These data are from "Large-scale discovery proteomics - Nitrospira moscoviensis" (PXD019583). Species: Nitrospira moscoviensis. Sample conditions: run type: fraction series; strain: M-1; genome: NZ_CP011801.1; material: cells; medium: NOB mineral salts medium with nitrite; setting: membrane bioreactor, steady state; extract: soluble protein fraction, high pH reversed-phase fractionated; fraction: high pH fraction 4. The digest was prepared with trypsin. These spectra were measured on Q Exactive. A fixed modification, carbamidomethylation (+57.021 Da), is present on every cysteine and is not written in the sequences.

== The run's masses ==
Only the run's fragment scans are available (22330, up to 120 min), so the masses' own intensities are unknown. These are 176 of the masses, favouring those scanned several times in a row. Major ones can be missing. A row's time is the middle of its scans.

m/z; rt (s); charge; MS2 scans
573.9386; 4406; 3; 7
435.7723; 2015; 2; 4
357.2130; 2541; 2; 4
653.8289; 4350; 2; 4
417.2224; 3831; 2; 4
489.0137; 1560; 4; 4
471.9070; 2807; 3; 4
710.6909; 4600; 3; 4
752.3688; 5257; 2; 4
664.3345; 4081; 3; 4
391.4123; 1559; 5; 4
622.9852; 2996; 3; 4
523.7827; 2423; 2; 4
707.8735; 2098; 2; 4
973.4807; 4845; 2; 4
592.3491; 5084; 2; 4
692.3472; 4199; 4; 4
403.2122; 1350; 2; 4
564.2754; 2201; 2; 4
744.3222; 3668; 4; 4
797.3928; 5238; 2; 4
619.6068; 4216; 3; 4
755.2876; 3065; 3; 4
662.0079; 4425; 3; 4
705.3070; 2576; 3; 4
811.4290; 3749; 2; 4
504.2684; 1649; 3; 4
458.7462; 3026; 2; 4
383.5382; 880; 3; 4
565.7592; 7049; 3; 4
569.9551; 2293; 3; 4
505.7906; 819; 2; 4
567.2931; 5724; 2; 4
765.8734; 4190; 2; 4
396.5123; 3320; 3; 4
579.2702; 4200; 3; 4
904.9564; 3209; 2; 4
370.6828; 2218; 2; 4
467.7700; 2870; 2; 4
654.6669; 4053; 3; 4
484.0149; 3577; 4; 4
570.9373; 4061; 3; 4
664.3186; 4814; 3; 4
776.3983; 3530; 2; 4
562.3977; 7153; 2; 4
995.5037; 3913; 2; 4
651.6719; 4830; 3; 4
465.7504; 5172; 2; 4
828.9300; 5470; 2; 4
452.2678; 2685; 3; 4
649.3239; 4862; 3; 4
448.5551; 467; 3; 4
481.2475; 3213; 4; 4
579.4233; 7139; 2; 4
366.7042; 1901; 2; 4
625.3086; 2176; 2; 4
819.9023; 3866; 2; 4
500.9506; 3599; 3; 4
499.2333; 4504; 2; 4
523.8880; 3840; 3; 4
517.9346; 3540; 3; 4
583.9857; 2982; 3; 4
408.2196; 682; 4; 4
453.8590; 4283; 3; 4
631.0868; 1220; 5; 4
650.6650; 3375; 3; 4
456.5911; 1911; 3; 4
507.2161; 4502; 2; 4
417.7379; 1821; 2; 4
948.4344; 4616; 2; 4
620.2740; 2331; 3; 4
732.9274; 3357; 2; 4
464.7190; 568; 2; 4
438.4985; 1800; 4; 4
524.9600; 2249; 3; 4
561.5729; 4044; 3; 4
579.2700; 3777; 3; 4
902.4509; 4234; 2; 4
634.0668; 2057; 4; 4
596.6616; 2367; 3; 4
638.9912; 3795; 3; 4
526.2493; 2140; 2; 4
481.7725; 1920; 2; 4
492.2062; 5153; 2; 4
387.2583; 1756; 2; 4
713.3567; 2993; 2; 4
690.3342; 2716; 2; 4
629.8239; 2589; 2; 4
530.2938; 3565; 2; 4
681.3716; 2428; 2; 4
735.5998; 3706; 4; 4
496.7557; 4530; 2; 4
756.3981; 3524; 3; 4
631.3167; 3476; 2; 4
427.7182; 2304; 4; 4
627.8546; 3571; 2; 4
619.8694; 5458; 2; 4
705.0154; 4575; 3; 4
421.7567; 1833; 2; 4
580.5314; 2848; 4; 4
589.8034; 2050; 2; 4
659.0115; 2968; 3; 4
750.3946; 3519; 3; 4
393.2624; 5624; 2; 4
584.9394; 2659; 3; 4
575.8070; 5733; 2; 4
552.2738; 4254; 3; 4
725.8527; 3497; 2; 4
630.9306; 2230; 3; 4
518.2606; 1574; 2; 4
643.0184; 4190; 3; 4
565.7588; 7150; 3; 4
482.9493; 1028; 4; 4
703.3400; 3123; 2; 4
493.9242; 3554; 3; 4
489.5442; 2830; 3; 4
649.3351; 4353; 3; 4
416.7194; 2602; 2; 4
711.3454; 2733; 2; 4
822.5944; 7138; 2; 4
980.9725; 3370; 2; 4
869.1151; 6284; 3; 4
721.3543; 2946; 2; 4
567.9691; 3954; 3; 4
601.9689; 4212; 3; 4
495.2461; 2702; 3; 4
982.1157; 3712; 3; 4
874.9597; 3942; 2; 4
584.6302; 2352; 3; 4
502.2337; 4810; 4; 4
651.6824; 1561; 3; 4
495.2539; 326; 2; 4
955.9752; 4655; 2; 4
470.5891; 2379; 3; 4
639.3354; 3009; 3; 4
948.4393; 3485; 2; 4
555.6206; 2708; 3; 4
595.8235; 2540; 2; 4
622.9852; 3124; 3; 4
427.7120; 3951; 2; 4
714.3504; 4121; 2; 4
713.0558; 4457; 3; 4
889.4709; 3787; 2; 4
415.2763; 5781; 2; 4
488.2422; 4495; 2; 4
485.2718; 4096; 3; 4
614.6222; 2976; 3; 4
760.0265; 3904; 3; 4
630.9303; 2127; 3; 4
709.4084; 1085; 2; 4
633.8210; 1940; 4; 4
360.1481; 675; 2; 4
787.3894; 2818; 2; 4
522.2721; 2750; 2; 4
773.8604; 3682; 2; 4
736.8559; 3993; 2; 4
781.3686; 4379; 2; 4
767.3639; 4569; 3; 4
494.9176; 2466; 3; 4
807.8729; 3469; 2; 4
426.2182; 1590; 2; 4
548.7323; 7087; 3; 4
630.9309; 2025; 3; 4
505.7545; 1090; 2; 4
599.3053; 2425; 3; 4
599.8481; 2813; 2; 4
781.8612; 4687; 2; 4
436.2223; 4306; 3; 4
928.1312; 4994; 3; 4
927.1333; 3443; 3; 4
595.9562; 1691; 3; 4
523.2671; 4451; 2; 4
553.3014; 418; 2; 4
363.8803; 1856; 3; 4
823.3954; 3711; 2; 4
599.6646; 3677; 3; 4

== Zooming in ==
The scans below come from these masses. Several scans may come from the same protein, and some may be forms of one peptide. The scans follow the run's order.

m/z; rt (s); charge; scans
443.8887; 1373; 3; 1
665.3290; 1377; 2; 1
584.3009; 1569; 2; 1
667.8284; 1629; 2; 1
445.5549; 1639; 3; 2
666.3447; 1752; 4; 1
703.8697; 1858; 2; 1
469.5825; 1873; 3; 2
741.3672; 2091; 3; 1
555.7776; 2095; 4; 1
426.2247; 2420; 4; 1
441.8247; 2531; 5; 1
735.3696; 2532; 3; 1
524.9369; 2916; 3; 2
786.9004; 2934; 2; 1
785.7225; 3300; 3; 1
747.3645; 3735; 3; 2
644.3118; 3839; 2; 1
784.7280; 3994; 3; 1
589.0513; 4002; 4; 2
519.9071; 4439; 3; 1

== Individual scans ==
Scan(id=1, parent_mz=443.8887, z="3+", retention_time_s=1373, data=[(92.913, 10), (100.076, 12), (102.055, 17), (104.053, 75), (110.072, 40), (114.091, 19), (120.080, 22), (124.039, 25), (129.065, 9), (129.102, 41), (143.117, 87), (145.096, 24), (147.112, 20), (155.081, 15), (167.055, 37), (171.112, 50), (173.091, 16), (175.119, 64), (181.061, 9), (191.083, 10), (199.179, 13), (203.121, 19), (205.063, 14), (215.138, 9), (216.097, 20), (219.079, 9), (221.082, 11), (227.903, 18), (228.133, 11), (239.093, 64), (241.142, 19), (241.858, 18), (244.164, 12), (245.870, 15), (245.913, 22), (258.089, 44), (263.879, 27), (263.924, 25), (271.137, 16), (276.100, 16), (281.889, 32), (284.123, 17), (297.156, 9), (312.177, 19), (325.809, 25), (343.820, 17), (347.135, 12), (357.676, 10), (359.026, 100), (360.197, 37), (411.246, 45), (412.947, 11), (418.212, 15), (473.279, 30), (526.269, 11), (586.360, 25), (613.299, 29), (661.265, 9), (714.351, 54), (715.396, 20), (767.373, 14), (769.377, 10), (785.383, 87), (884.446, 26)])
Suggested sequence: VAGSMVATSDVHR, 99%
From: Putative 2,3-bisphosphoglycerate-independent phosphoglycerate mutase (apgM, A0A0K2GIS0)
Explained peaks:
104.05  M immonium
110.07  H immonium
143.12  a2
171.11  b2
175.12  y1
216.10  internal AGS
228.13  b3
258.09  internal GSM-H2O
276.10  internal GSM
297.16  b4-H2O
312.18  y2
347.14  internal AGSM
357.68  y6^2+
411.25  y3
526.27  y4
613.30  y5
714.35  y6
767.37  y7-H2O
785.38  y7
884.45  y8

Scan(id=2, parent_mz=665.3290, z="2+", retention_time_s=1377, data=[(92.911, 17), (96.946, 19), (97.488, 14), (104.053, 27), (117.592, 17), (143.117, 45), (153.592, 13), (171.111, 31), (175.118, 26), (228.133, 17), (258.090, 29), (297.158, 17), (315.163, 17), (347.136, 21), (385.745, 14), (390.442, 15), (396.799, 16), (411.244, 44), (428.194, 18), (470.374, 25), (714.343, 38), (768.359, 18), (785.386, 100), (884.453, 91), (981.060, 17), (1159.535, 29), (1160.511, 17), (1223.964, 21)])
Same neutral mass as scan 1, at another charge and at about the same time. Recurring here: that scan's b2, b3, y1, y3, y6, y7 and y8.
Suggested sequence: VAGSMVATSDVHR, 99%
From: Putative 2,3-bisphosphoglycerate-independent phosphoglycerate mutase (apgM, A0A0K2GIS0)
Explained peaks:
104.05  M immonium
143.12  a2
171.11  b2
175.12  y1
228.13  b3
297.16  b4-H2O
315.16  b4
347.14  internal AGSM
411.24  y3
428.19  b5-H2O
714.34  y6
768.36  y7-NH3
785.39  y7
884.45  y8
1159.54  y11

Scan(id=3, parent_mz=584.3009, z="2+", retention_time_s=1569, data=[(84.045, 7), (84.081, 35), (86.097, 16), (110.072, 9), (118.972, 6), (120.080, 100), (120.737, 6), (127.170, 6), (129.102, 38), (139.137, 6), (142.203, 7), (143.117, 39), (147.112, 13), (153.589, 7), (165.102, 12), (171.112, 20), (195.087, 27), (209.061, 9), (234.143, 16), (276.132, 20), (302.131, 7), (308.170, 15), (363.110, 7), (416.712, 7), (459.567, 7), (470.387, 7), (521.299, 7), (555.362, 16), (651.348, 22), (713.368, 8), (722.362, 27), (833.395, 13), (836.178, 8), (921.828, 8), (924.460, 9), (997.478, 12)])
Suggested sequence: AVFQNSSSLSK, 99%
From: diguanylate cyclase (NITMOv2_4076, A0A0K2GHN5)
Explained peaks:
84.05  Q-NH3 immonium
84.08  K-NH3 immonium
86.10  L/I immonium
120.08  F immonium
129.10  y1-H2O
143.12  a2
147.11  y1
171.11  b2
234.14  y2
276.13  internal FQ
416.71  y8-H2O^2+
722.36  y7
833.40  y8-NH3
997.48  y9

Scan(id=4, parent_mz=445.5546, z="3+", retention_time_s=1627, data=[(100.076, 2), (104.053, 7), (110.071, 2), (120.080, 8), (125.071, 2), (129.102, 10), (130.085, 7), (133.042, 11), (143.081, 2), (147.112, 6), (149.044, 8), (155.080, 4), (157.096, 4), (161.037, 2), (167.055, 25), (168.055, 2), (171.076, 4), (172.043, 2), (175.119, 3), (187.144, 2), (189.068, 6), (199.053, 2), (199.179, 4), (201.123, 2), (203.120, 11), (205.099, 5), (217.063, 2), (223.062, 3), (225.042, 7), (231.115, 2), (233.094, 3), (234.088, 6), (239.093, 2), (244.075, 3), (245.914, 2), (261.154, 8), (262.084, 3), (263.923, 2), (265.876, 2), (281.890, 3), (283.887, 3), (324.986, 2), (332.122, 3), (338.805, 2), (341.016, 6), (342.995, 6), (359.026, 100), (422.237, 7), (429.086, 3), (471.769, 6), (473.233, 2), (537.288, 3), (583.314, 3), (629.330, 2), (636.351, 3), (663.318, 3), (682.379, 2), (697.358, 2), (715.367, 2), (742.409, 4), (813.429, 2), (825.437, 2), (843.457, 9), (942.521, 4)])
Suggested sequence: CTMVTLRPDGGK, 99%
From: Putative 2,3-bisphosphoglycerate-independent phosphoglycerate mutase (apgM, A0A0K2GIS0)
Explained peaks:
104.05  M immonium
129.10  y1-H2O
130.09  y1-NH3
133.04  a1
147.11  y1
234.09  a2
244.08  b2-H2O
261.15  y3
262.08  b2
422.24  y8^2+
471.77  y9^2+
473.23  y5
537.29  y10^2+
629.33  y6
742.41  y7
825.44  y8-H2O
843.46  y8
942.52  y9

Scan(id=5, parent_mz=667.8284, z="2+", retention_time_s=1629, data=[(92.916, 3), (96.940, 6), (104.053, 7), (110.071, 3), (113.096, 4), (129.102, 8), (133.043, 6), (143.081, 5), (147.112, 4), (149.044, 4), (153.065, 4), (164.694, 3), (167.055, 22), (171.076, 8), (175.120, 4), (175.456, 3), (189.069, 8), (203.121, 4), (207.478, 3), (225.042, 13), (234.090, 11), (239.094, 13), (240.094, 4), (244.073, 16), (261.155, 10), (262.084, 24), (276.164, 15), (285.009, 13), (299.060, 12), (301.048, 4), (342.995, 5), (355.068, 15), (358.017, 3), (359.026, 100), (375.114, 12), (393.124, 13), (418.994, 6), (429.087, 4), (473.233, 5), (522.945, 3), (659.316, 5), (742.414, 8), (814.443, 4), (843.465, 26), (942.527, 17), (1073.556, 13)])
Same neutral mass as scan 4, at another charge and at about the same time. Shared peaks include that scan's b2, y1, y3, y5, y7, y8 and y9.
Suggested sequence: CTMVTLRPDGGK, 99%
From: Putative 2,3-bisphosphoglycerate-independent phosphoglycerate mutase (apgM, A0A0K2GIS0)
Explained peaks:
104.05  M immonium
129.10  y1-H2O
133.04  a1
147.11  y1
234.09  a2
244.07  b2-H2O
261.16  y3
262.08  b2
375.11  b3-H2O
393.12  b3
473.23  y5
659.32  parent-NH3^2+
742.41  y7
843.47  y8
942.53  y9
1073.56  y10

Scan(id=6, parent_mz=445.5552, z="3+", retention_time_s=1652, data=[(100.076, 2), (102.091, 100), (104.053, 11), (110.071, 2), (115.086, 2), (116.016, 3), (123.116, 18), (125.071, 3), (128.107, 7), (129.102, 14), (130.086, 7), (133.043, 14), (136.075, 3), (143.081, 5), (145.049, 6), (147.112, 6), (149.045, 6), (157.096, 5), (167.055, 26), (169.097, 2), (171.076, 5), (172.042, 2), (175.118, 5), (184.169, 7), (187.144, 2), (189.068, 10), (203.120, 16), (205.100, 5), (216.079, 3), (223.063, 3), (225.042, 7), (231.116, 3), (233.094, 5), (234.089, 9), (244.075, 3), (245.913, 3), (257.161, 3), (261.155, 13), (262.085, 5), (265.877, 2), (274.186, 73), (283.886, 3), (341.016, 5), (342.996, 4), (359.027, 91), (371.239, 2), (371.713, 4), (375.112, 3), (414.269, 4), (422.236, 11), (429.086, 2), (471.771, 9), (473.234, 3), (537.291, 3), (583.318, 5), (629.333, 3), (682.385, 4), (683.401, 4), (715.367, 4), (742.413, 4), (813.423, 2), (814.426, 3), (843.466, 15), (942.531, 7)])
The same neutral mass as scan 5, at another charge and at about the same time. Recurring here: scan 5's b2, y1, y3, y5, y7, y8 and y9.
Suggested sequence: CTMVTLRPDGGK, 99%
From: Putative 2,3-bisphosphoglycerate-independent phosphoglycerate mutase (apgM, A0A0K2GIS0)
Explained peaks:
104.05  M immonium
129.10  y1-H2O
130.09  y1-NH3
133.04  a1
147.11  y1
234.09  a2
244.08  b2-H2O
261.16  y3
262.09  b2
371.24  internal TLR
371.71  y7^2+
375.11  b3-H2O
422.24  y8^2+
471.77  y9^2+
473.23  y5
537.29  y10^2+
629.33  y6
742.41  y7
843.47  y8
942.53  y9

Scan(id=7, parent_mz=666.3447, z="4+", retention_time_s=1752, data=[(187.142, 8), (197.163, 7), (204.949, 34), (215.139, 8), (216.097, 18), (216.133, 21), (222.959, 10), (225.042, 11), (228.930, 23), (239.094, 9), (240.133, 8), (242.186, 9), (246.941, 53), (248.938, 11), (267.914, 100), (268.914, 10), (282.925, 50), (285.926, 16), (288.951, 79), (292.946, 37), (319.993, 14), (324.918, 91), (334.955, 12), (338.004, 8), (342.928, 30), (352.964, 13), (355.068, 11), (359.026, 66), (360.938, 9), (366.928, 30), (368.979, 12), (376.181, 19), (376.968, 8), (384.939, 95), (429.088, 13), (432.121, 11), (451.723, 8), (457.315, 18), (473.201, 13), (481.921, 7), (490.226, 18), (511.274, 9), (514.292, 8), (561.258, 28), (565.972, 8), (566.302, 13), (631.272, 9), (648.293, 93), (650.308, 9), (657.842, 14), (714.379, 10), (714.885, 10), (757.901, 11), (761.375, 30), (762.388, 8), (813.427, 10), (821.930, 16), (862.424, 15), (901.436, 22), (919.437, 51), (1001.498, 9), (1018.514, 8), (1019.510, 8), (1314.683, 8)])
Suggested sequence: none found
Several fragments fit a peptide of similar m/z: KLSKPCQNKTEISQVGTISANNDK (4+, m/z 665.84): b2 242.19, y3 376.18, b4 457.32, y4 490.23, y6 648.29, y7 761.38, y8 862.42, y10 1018.51, b11 1314.68

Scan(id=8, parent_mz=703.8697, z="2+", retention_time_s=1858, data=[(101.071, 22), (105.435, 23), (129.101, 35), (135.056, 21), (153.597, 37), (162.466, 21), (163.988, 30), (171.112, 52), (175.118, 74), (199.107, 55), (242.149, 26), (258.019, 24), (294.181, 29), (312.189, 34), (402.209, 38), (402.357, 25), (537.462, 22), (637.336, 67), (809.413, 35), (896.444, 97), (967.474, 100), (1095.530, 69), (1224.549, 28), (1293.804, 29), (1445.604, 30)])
Suggested sequence: TPLQASATPHLDR, 99%
From: Putative 2,3-bisphosphoglycerate-independent phosphoglycerate mutase (apgM, A0A0K2GIS0)
Explained peaks:
101.07  Q immonium
171.11  a2
175.12  y1
199.11  b2
242.15  internal LQ
294.18  b3-H2O
312.19  b3
637.34  y5
809.41  y7
896.44  y8
967.47  y9
1095.53  y10

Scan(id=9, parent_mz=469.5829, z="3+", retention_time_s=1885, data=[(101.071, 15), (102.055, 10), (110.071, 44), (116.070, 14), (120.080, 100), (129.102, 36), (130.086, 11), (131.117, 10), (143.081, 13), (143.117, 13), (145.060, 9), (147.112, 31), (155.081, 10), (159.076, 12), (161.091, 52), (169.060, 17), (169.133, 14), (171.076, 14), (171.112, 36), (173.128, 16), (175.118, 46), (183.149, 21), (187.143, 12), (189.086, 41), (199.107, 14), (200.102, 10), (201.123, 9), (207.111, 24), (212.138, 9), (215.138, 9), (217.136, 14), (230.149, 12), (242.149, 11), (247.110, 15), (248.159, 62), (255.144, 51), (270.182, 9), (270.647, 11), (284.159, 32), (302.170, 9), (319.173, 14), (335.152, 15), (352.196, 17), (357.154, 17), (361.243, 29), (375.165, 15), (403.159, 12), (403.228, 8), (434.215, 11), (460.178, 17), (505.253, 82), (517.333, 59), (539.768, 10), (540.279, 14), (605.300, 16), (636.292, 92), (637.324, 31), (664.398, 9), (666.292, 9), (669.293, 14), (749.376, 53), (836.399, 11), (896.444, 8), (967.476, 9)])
Suggested sequence: TPLQASATPHLDR, 90%
From: Putative 2,3-bisphosphoglycerate-independent phosphoglycerate mutase (apgM, A0A0K2GIS0)
Explained peaks:
101.07  Q immonium
110.07  H immonium
171.11  a2
175.12  y1
199.11  b2
270.65  y4^2+
319.17  y5^2+
403.23  y3
539.77  y10-NH3^2+

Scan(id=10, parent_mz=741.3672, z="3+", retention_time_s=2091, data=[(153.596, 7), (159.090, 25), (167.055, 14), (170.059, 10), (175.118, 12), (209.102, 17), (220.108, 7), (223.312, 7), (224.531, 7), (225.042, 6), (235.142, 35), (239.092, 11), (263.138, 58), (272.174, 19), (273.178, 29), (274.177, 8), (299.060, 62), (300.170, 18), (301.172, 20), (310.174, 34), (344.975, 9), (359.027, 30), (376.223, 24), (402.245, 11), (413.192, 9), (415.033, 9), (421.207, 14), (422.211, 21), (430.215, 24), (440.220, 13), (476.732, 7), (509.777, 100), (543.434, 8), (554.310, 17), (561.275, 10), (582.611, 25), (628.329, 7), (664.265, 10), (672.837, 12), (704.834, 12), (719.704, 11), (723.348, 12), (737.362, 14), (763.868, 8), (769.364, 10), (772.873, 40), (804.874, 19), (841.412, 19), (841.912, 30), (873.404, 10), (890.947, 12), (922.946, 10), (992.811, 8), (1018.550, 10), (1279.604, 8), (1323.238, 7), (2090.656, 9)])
Suggested sequence: YVIVHAEGM[Oxidation]ADHPRPELGGR with an M+2 precursor, 99%
From: Putative 2,3-bisphosphoglycerate-independent phosphoglycerate mutase (apgM, A0A0K2GIS0)
Explained peaks:
175.12  y1
235.14  a2
263.14  b2
376.22  b3
402.25  y4
509.78  y9^2+
628.33  y6
672.84  y13-CH4SO^2+
704.83  y13^2+
737.36  y14-CH4SO^2+
769.36  y14^2+
804.87  y15^2+
841.41  y16-CH4SO^2+
841.91  y16-CH4SO^2+ 13C
873.40  y16^2+
890.95  y17-CH4SO^2+
922.95  y17^2+
1018.55  y9

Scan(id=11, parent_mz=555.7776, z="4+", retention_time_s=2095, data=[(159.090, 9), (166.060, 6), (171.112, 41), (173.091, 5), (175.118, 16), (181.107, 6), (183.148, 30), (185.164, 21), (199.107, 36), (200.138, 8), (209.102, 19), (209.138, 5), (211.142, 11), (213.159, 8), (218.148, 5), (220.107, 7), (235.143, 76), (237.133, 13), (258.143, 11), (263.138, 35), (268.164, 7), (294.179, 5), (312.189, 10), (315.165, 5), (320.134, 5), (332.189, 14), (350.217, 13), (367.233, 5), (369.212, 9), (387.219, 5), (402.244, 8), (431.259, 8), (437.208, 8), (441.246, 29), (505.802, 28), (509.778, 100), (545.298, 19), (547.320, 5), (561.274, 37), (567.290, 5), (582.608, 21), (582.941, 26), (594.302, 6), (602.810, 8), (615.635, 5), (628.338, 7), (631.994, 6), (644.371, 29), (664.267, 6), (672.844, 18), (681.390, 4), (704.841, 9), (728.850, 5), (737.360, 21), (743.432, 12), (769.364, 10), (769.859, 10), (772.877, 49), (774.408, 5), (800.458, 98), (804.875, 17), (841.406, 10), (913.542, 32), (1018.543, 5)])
Suggested sequence: YVIVHAEGM[Oxidation]ADHPRPELGGR, 99%
From: Putative 2,3-bisphosphoglycerate-independent phosphoglycerate mutase (apgM, A0A0K2GIS0)
Explained peaks:
175.12  y1
235.14  a2
263.14  b2
350.22  internal IVH
402.24  y4
441.25  y8^2+
509.78  y9^2+
567.29  y10^2+
582.61  y16^3+
582.94  y16^3+ 13C
594.30  y11-NH3^2+
602.81  y11^2+
615.64  y17^3+
628.34  y6
672.84  y13-CH4SO^2+
704.84  y13^2+
737.36  y14-CH4SO^2+
769.36  y14^2+
769.86  y14^2+ 13C
772.88  y15-CH4SO^2+
804.88  y15^2+
1018.54  y9
Further peaks fit a co-eluting peptide: TPIGVVNVNAK (2+, m/z 556.32): b2 199.11, y2 218.15, b3 312.19, y3 332.19, b4 369.21, y4 431.26, y5 545.30, y6 644.37, b7 681.39, y8 800.46, y9 913.54

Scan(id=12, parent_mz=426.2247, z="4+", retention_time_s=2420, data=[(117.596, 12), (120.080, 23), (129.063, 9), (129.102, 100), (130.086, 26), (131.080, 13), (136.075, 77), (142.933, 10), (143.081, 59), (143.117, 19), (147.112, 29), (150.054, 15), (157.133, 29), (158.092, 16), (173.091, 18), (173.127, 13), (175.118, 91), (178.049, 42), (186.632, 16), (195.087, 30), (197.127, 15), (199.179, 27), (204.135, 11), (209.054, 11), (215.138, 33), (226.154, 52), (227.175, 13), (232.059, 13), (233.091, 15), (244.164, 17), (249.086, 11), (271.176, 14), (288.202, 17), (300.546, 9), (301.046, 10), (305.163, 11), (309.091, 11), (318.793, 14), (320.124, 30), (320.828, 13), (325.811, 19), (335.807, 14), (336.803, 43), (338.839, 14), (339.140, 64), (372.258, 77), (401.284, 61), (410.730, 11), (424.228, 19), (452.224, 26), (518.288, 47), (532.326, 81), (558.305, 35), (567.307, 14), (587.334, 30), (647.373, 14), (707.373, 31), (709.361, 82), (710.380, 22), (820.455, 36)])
Suggested sequence: HGSGLSGTAILGYDPKK with an M+1 precursor, 80% / none of these, 20%
From: Putative 2,3-bisphosphoglycerate-independent phosphoglycerate mutase (apgM, A0A0K2GIS0), if the peptide is right
Explained peaks:
129.10  y1-H2O
130.09  y1-NH3
136.08  Y immonium
147.11  y1
186.63  y3^2+
195.09  b2
339.14  b4
372.26  y3
410.73  y7^2+
424.23  a5
452.22  b5
707.37  y6
820.46  y7

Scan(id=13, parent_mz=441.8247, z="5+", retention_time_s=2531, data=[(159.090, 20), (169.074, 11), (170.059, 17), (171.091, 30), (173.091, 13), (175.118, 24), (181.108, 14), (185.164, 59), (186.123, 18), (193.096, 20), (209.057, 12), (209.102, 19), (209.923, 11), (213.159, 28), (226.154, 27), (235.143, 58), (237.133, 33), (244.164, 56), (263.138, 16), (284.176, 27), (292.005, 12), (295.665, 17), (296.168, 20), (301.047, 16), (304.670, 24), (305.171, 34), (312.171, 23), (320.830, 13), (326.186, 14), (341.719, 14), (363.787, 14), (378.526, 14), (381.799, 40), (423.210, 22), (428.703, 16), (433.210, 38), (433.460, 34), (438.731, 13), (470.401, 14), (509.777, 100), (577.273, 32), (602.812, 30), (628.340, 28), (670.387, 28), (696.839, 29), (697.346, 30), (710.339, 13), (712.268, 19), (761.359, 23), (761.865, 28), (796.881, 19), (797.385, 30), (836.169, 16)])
Suggested sequence: YVIVHAEGMADHPRPELGGR with an M+1 precursor, 99%
From: Putative 2,3-bisphosphoglycerate-independent phosphoglycerate mutase (apgM, A0A0K2GIS0)
Explained peaks:
175.12  y1
235.14  a2
263.14  b2
378.53  y10^3+
509.78  y9^2+
577.27  y16^3+
602.81  y11^2+
628.34  y6
696.84  y13^2+
697.35  y13^2+ 13C
761.36  y14^2+
761.87  y14^2+ 13C
796.88  y15^2+
797.39  y15^2+ 13C

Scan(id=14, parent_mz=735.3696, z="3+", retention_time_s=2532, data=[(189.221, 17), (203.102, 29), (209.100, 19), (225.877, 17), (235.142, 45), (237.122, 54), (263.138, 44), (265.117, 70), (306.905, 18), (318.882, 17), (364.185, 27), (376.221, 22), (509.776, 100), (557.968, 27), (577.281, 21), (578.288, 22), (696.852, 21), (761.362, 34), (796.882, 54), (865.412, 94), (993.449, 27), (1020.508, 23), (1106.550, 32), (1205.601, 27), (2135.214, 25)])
Relative to scan 11, the neutral mass is about 15.99 Da lighter. Shared peaks include that scan's b2 and y9^2+. Moved by the same mass, divided by the ion's charge: scan 11's y13^2+ to 696.85, y14^2+ to 761.36, y15^2+ to 796.88.
Suggested sequence: YVIVHAEGMADHPRPELGGR, 90%
From: Putative 2,3-bisphosphoglycerate-independent phosphoglycerate mutase (apgM, A0A0K2GIS0)
Explained peaks:
235.14  a2
263.14  b2
376.22  b3
509.78  y9^2+
696.85  y13^2+
761.36  y14^2+
796.88  y15^2+
865.41  y16^2+

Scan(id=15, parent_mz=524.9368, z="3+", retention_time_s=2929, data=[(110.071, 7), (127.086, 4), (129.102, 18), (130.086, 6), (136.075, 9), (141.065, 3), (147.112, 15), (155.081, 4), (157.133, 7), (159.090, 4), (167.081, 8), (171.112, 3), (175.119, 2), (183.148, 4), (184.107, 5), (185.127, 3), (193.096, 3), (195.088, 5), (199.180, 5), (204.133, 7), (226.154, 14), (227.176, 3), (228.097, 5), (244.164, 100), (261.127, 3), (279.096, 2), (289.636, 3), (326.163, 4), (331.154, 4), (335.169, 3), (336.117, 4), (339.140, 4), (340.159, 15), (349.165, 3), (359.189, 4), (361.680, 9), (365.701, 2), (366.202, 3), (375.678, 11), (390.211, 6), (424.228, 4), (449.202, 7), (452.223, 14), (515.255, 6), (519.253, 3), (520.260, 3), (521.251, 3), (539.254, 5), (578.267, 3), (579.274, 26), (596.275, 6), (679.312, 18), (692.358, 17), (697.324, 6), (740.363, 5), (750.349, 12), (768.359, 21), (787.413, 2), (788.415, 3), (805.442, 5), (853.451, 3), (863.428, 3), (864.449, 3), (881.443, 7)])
Suggested sequence: HGSGLSGTAILGYDPK, 99%
From: Putative 2,3-bisphosphoglycerate-independent phosphoglycerate mutase (apgM, A0A0K2GIS0)
Explained peaks:
110.07  H immonium
129.10  y1-H2O
130.09  y1-NH3
136.08  Y immonium
147.11  y1
157.13  internal AI-CO
171.11  internal GL
185.13  internal AI
195.09  b2
199.18  internal IL-CO
226.15  y2-H2O
227.18  internal IL
244.16  y2
261.13  b6-H2O^2+
279.10  internal YD
289.64  b7-H2O^2+
336.12  internal GYD
339.14  b4
340.16  b8-H2O^2+
349.17  b8^2+
359.19  y3
375.68  b9-H2O^2+
424.23  a5
449.20  internal LGYD
452.22  b5
539.25  b6
578.27  b7-H2O
579.27  y5
596.28  b7
679.31  b8-H2O
692.36  y6
697.32  b8
740.36  a9
750.35  b9-H2O
768.36  b9
788.42  y7-NH3
805.44  y7
853.45  a10
863.43  b10-H2O
881.44  b10

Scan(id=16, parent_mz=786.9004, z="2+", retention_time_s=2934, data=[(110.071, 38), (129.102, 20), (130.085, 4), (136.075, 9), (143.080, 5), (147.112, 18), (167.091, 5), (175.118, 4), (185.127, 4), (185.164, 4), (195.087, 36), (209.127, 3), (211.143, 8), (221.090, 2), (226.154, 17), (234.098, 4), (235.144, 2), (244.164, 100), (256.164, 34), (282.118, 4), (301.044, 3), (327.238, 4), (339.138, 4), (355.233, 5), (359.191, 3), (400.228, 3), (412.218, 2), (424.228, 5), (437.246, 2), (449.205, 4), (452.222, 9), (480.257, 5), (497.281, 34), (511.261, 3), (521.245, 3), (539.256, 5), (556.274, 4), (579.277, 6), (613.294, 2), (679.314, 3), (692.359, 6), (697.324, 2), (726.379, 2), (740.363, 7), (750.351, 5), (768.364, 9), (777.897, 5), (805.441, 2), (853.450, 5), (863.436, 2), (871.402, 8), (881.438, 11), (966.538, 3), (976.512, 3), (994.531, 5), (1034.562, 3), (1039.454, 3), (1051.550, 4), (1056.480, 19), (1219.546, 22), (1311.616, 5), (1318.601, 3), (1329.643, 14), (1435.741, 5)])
Same neutral mass as scan 15, at another charge and at about the same time. The peaks in common include scan 15's b9, b10, y1, y2, y3, y5, y6 and y7.
Suggested sequence: HGSGLSGTAILGYDPK, 99%
From: Putative 2,3-bisphosphoglycerate-independent phosphoglycerate mutase (apgM, A0A0K2GIS0)
Explained peaks:
110.07  H immonium
129.10  y1-H2O
130.09  y1-NH3
136.08  Y immonium
147.11  y1
167.09  a2
185.13  internal AI
195.09  b2
221.09  internal GY
226.15  y2-H2O
244.16  y2
282.12  b3
339.14  b4
359.19  y3
424.23  a5
452.22  b5
480.26  y9-H2O^2+
511.26  a6
521.25  b6-H2O
539.26  b6
579.28  y5
679.31  b8-H2O
692.36  y6
697.32  b8
750.35  b9-H2O
768.36  b9
777.90  parent-H2O^2+
805.44  y7
853.45  a10
863.44  b10-H2O
881.44  b10
966.54  a11
976.51  b11-H2O
994.53  b11
1034.56  y10
1051.55  b12
1311.62  b14-H2O
1329.64  b14
1435.74  y15
Further peaks fit a co-eluting peptide: AALVYGQMNEPPGAR (2+, m/z 787.39): b2 143.08, y1 175.12, b3 256.16, b4 355.23, y4 400.23, y5 497.28, y7 740.36, y8 871.40, y10 1056.48, y11 1219.55

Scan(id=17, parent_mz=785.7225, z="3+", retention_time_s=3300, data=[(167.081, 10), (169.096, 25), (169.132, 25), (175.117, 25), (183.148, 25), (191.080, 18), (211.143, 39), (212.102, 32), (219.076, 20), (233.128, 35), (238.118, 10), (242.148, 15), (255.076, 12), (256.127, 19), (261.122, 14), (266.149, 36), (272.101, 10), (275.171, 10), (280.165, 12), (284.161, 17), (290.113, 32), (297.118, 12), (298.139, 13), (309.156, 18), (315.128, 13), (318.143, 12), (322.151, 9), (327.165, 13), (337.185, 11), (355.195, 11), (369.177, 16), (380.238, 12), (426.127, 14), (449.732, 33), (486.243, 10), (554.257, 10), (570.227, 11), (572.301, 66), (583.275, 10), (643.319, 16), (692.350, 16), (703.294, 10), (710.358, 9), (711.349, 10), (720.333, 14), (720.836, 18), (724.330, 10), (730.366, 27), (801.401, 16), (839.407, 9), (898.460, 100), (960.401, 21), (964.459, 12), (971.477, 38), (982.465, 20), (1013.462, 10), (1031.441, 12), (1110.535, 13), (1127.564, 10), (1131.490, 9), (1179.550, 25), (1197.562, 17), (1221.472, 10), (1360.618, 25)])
Suggested sequence: none found

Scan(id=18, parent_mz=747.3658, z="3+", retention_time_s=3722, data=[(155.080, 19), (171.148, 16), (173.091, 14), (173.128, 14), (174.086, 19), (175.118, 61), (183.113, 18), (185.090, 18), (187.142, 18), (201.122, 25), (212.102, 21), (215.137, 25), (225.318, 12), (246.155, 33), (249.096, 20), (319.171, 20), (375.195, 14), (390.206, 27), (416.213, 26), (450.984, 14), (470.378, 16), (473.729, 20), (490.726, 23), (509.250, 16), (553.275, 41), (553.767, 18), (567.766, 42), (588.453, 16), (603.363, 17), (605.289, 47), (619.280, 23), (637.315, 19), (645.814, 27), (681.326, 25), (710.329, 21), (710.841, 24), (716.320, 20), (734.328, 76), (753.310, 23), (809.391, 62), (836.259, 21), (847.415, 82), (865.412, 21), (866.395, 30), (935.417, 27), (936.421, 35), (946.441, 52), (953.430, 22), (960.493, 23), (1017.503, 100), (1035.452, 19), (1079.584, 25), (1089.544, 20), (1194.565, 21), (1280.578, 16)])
Suggested sequence: LGPHVVM[Oxidation]DDATAGLIETEEAR, 99%
From: Putative 2,3-bisphosphoglycerate-independent phosphoglycerate mutase (apgM, A0A0K2GIS0)
Explained peaks:
155.08  internal GP
173.09  internal AT
175.12  y1
246.16  y2
375.20  y3
490.73  b9^2+
567.77  b11-H2O^2+
603.36  b6
605.29  y5
716.32  y6-H2O
734.33  y6
809.39  b16-H2O^2+
847.42  y7
865.41  b8
960.49  y8
1017.50  y9
1280.58  b13

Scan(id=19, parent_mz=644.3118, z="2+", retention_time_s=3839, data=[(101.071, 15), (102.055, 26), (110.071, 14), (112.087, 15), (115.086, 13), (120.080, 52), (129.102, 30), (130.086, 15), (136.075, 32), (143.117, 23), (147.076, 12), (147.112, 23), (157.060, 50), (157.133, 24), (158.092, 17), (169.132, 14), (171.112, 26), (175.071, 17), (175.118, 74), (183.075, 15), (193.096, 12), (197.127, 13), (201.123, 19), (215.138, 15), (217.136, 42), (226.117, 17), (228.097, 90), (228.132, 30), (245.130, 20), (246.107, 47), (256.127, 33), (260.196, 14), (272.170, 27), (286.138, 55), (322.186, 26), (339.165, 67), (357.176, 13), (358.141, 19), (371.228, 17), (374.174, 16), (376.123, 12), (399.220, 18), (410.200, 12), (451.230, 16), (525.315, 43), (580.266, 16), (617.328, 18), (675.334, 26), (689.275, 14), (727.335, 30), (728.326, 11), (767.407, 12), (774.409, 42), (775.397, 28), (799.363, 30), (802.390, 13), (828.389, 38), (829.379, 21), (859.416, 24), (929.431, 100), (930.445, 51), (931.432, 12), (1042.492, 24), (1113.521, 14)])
Suggested sequence: SSAITTFEEFR, 99%
From: O-methyltransferase, family 2:Generic methyltransferase (NITMOv2_1322, A0A0K2G9Y2)
Explained peaks:
102.06  E immonium
112.09  R-NH3 immonium
120.08  F immonium
147.08  a2
157.06  b2-H2O
158.09  y1-NH3
175.07  b2
175.12  y1
228.10  b3-H2O
246.11  b3
322.19  y2
451.23  y3
580.27  y4
727.34  y5
828.39  y6
929.43  y7
1113.52  b10

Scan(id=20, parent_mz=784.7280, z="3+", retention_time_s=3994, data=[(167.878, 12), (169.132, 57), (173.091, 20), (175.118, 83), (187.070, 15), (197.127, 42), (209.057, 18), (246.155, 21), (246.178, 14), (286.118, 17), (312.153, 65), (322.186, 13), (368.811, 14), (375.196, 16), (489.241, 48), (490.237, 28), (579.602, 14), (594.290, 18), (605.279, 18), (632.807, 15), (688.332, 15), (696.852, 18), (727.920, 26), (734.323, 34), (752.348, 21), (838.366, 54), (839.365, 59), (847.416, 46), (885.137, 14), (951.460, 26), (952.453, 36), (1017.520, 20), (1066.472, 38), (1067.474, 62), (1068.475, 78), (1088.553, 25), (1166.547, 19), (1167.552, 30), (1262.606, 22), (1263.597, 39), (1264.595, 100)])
Relative to scan 18, the neutral mass is about 112.09 Da heavier. Recurring here: that scan's y1, y2, y3, y5, y6, y7 and y9.
Suggested sequence: KLGPHVVMDDATAGLIETEEAR, 90%
From: Putative 2,3-bisphosphoglycerate-independent phosphoglycerate mutase (apgM, A0A0K2GIS0)
Explained peaks:
175.12  y1
246.16  y2
375.20  y3
605.28  y5
632.81  b12^2+
688.33  y13^2+
696.85  b14^2+
734.32  y6
847.42  y7
1017.52  y9
1088.55  y10

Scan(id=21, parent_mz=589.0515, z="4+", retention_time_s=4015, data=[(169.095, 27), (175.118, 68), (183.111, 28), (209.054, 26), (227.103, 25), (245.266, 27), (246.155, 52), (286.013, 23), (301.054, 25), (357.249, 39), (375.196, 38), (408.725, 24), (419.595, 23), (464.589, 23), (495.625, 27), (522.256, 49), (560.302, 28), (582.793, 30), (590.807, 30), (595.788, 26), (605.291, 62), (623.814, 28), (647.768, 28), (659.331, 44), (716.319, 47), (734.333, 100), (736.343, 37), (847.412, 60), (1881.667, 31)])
Suggested sequence: KLGPHVVMDDATAGLIETEEAR with an M+1 precursor, 90%
From: Putative 2,3-bisphosphoglycerate-independent phosphoglycerate mutase (apgM, A0A0K2GIS0)
Explained peaks:
175.12  y1
246.16  y2
375.20  y3
605.29  y5
623.81  b12-H2O^2+
659.33  b13-H2O^2+
716.32  y6-H2O
734.33  y6
847.41  y7

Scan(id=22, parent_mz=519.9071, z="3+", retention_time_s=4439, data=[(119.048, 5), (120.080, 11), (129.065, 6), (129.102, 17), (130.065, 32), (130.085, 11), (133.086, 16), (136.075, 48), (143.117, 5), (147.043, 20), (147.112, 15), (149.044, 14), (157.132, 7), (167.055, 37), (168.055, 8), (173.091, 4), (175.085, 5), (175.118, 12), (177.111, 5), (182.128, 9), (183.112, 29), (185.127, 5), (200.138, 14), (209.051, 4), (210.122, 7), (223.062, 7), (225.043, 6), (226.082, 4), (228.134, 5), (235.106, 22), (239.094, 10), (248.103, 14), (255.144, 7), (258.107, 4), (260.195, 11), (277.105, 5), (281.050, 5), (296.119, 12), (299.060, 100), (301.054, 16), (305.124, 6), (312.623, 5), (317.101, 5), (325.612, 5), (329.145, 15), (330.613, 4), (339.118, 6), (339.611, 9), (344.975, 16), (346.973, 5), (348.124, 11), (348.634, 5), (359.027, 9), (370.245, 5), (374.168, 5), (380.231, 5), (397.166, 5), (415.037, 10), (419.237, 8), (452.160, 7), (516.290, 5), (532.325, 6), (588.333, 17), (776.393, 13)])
Suggested sequence: unidentified

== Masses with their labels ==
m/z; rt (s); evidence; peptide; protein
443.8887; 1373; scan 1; VAGSMVATSDVHR; apgM
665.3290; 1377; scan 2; VAGSMVATSDVHR; apgM
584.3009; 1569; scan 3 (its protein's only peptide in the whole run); AVFQNSSSLSK; diguanylate cyclase (A0A0K2GHN5) (rests on one peptide)
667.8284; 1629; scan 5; CTMVTLRPDGGK; apgM
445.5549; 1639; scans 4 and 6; CTMVTLRPDGGK; apgM
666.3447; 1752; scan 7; unlabelled; -
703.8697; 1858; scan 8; TPLQASATPHLDR; apgM
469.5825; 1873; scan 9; TPLQASATPHLDR; apgM
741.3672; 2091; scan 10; YVIVHAEGM[Oxidation]ADHPRPELGGR with an M+2 precursor; apgM
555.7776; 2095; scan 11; YVIVHAEGM[Oxidation]ADHPRPELGGR; apgM
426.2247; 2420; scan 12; HGSGLSGTAILGYDPKK with an M+1 precursor (uncertain); apgM, if the peptide is right
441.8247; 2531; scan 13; YVIVHAEGMADHPRPELGGR with an M+1 precursor; apgM
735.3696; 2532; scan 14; YVIVHAEGMADHPRPELGGR; apgM
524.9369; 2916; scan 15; HGSGLSGTAILGYDPK; apgM
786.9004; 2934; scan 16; HGSGLSGTAILGYDPK; apgM
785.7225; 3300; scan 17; unlabelled; -
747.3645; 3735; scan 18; LGPHVVM[Oxidation]DDATAGLIETEEAR; apgM
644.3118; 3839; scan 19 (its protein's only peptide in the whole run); SSAITTFEEFR; O-methyltransferase, family 2:Generic methyltransferase (A0A0K2G9Y2) (rests on one peptide)
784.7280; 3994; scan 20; KLGPHVVMDDATAGLIETEEAR; apgM
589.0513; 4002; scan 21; KLGPHVVMDDATAGLIETEEAR with an M+1 precursor; apgM
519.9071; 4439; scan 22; unlabelled; -

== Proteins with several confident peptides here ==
- Scans 1, 2, 4, 5, 6, 8, 9, 10, 11, 13, 14, 15, 16, 18, 20 and 21: 7 peptides of Putative 2,3-bisphosphoglycerate-independent phosphoglycerate mutase (apgM, A0A0K2GIS0). These scans cover residues 3-35, 54-69, 96-107, 114-135 and 248-260 of its 403 residues. Scan 12 may belong here too.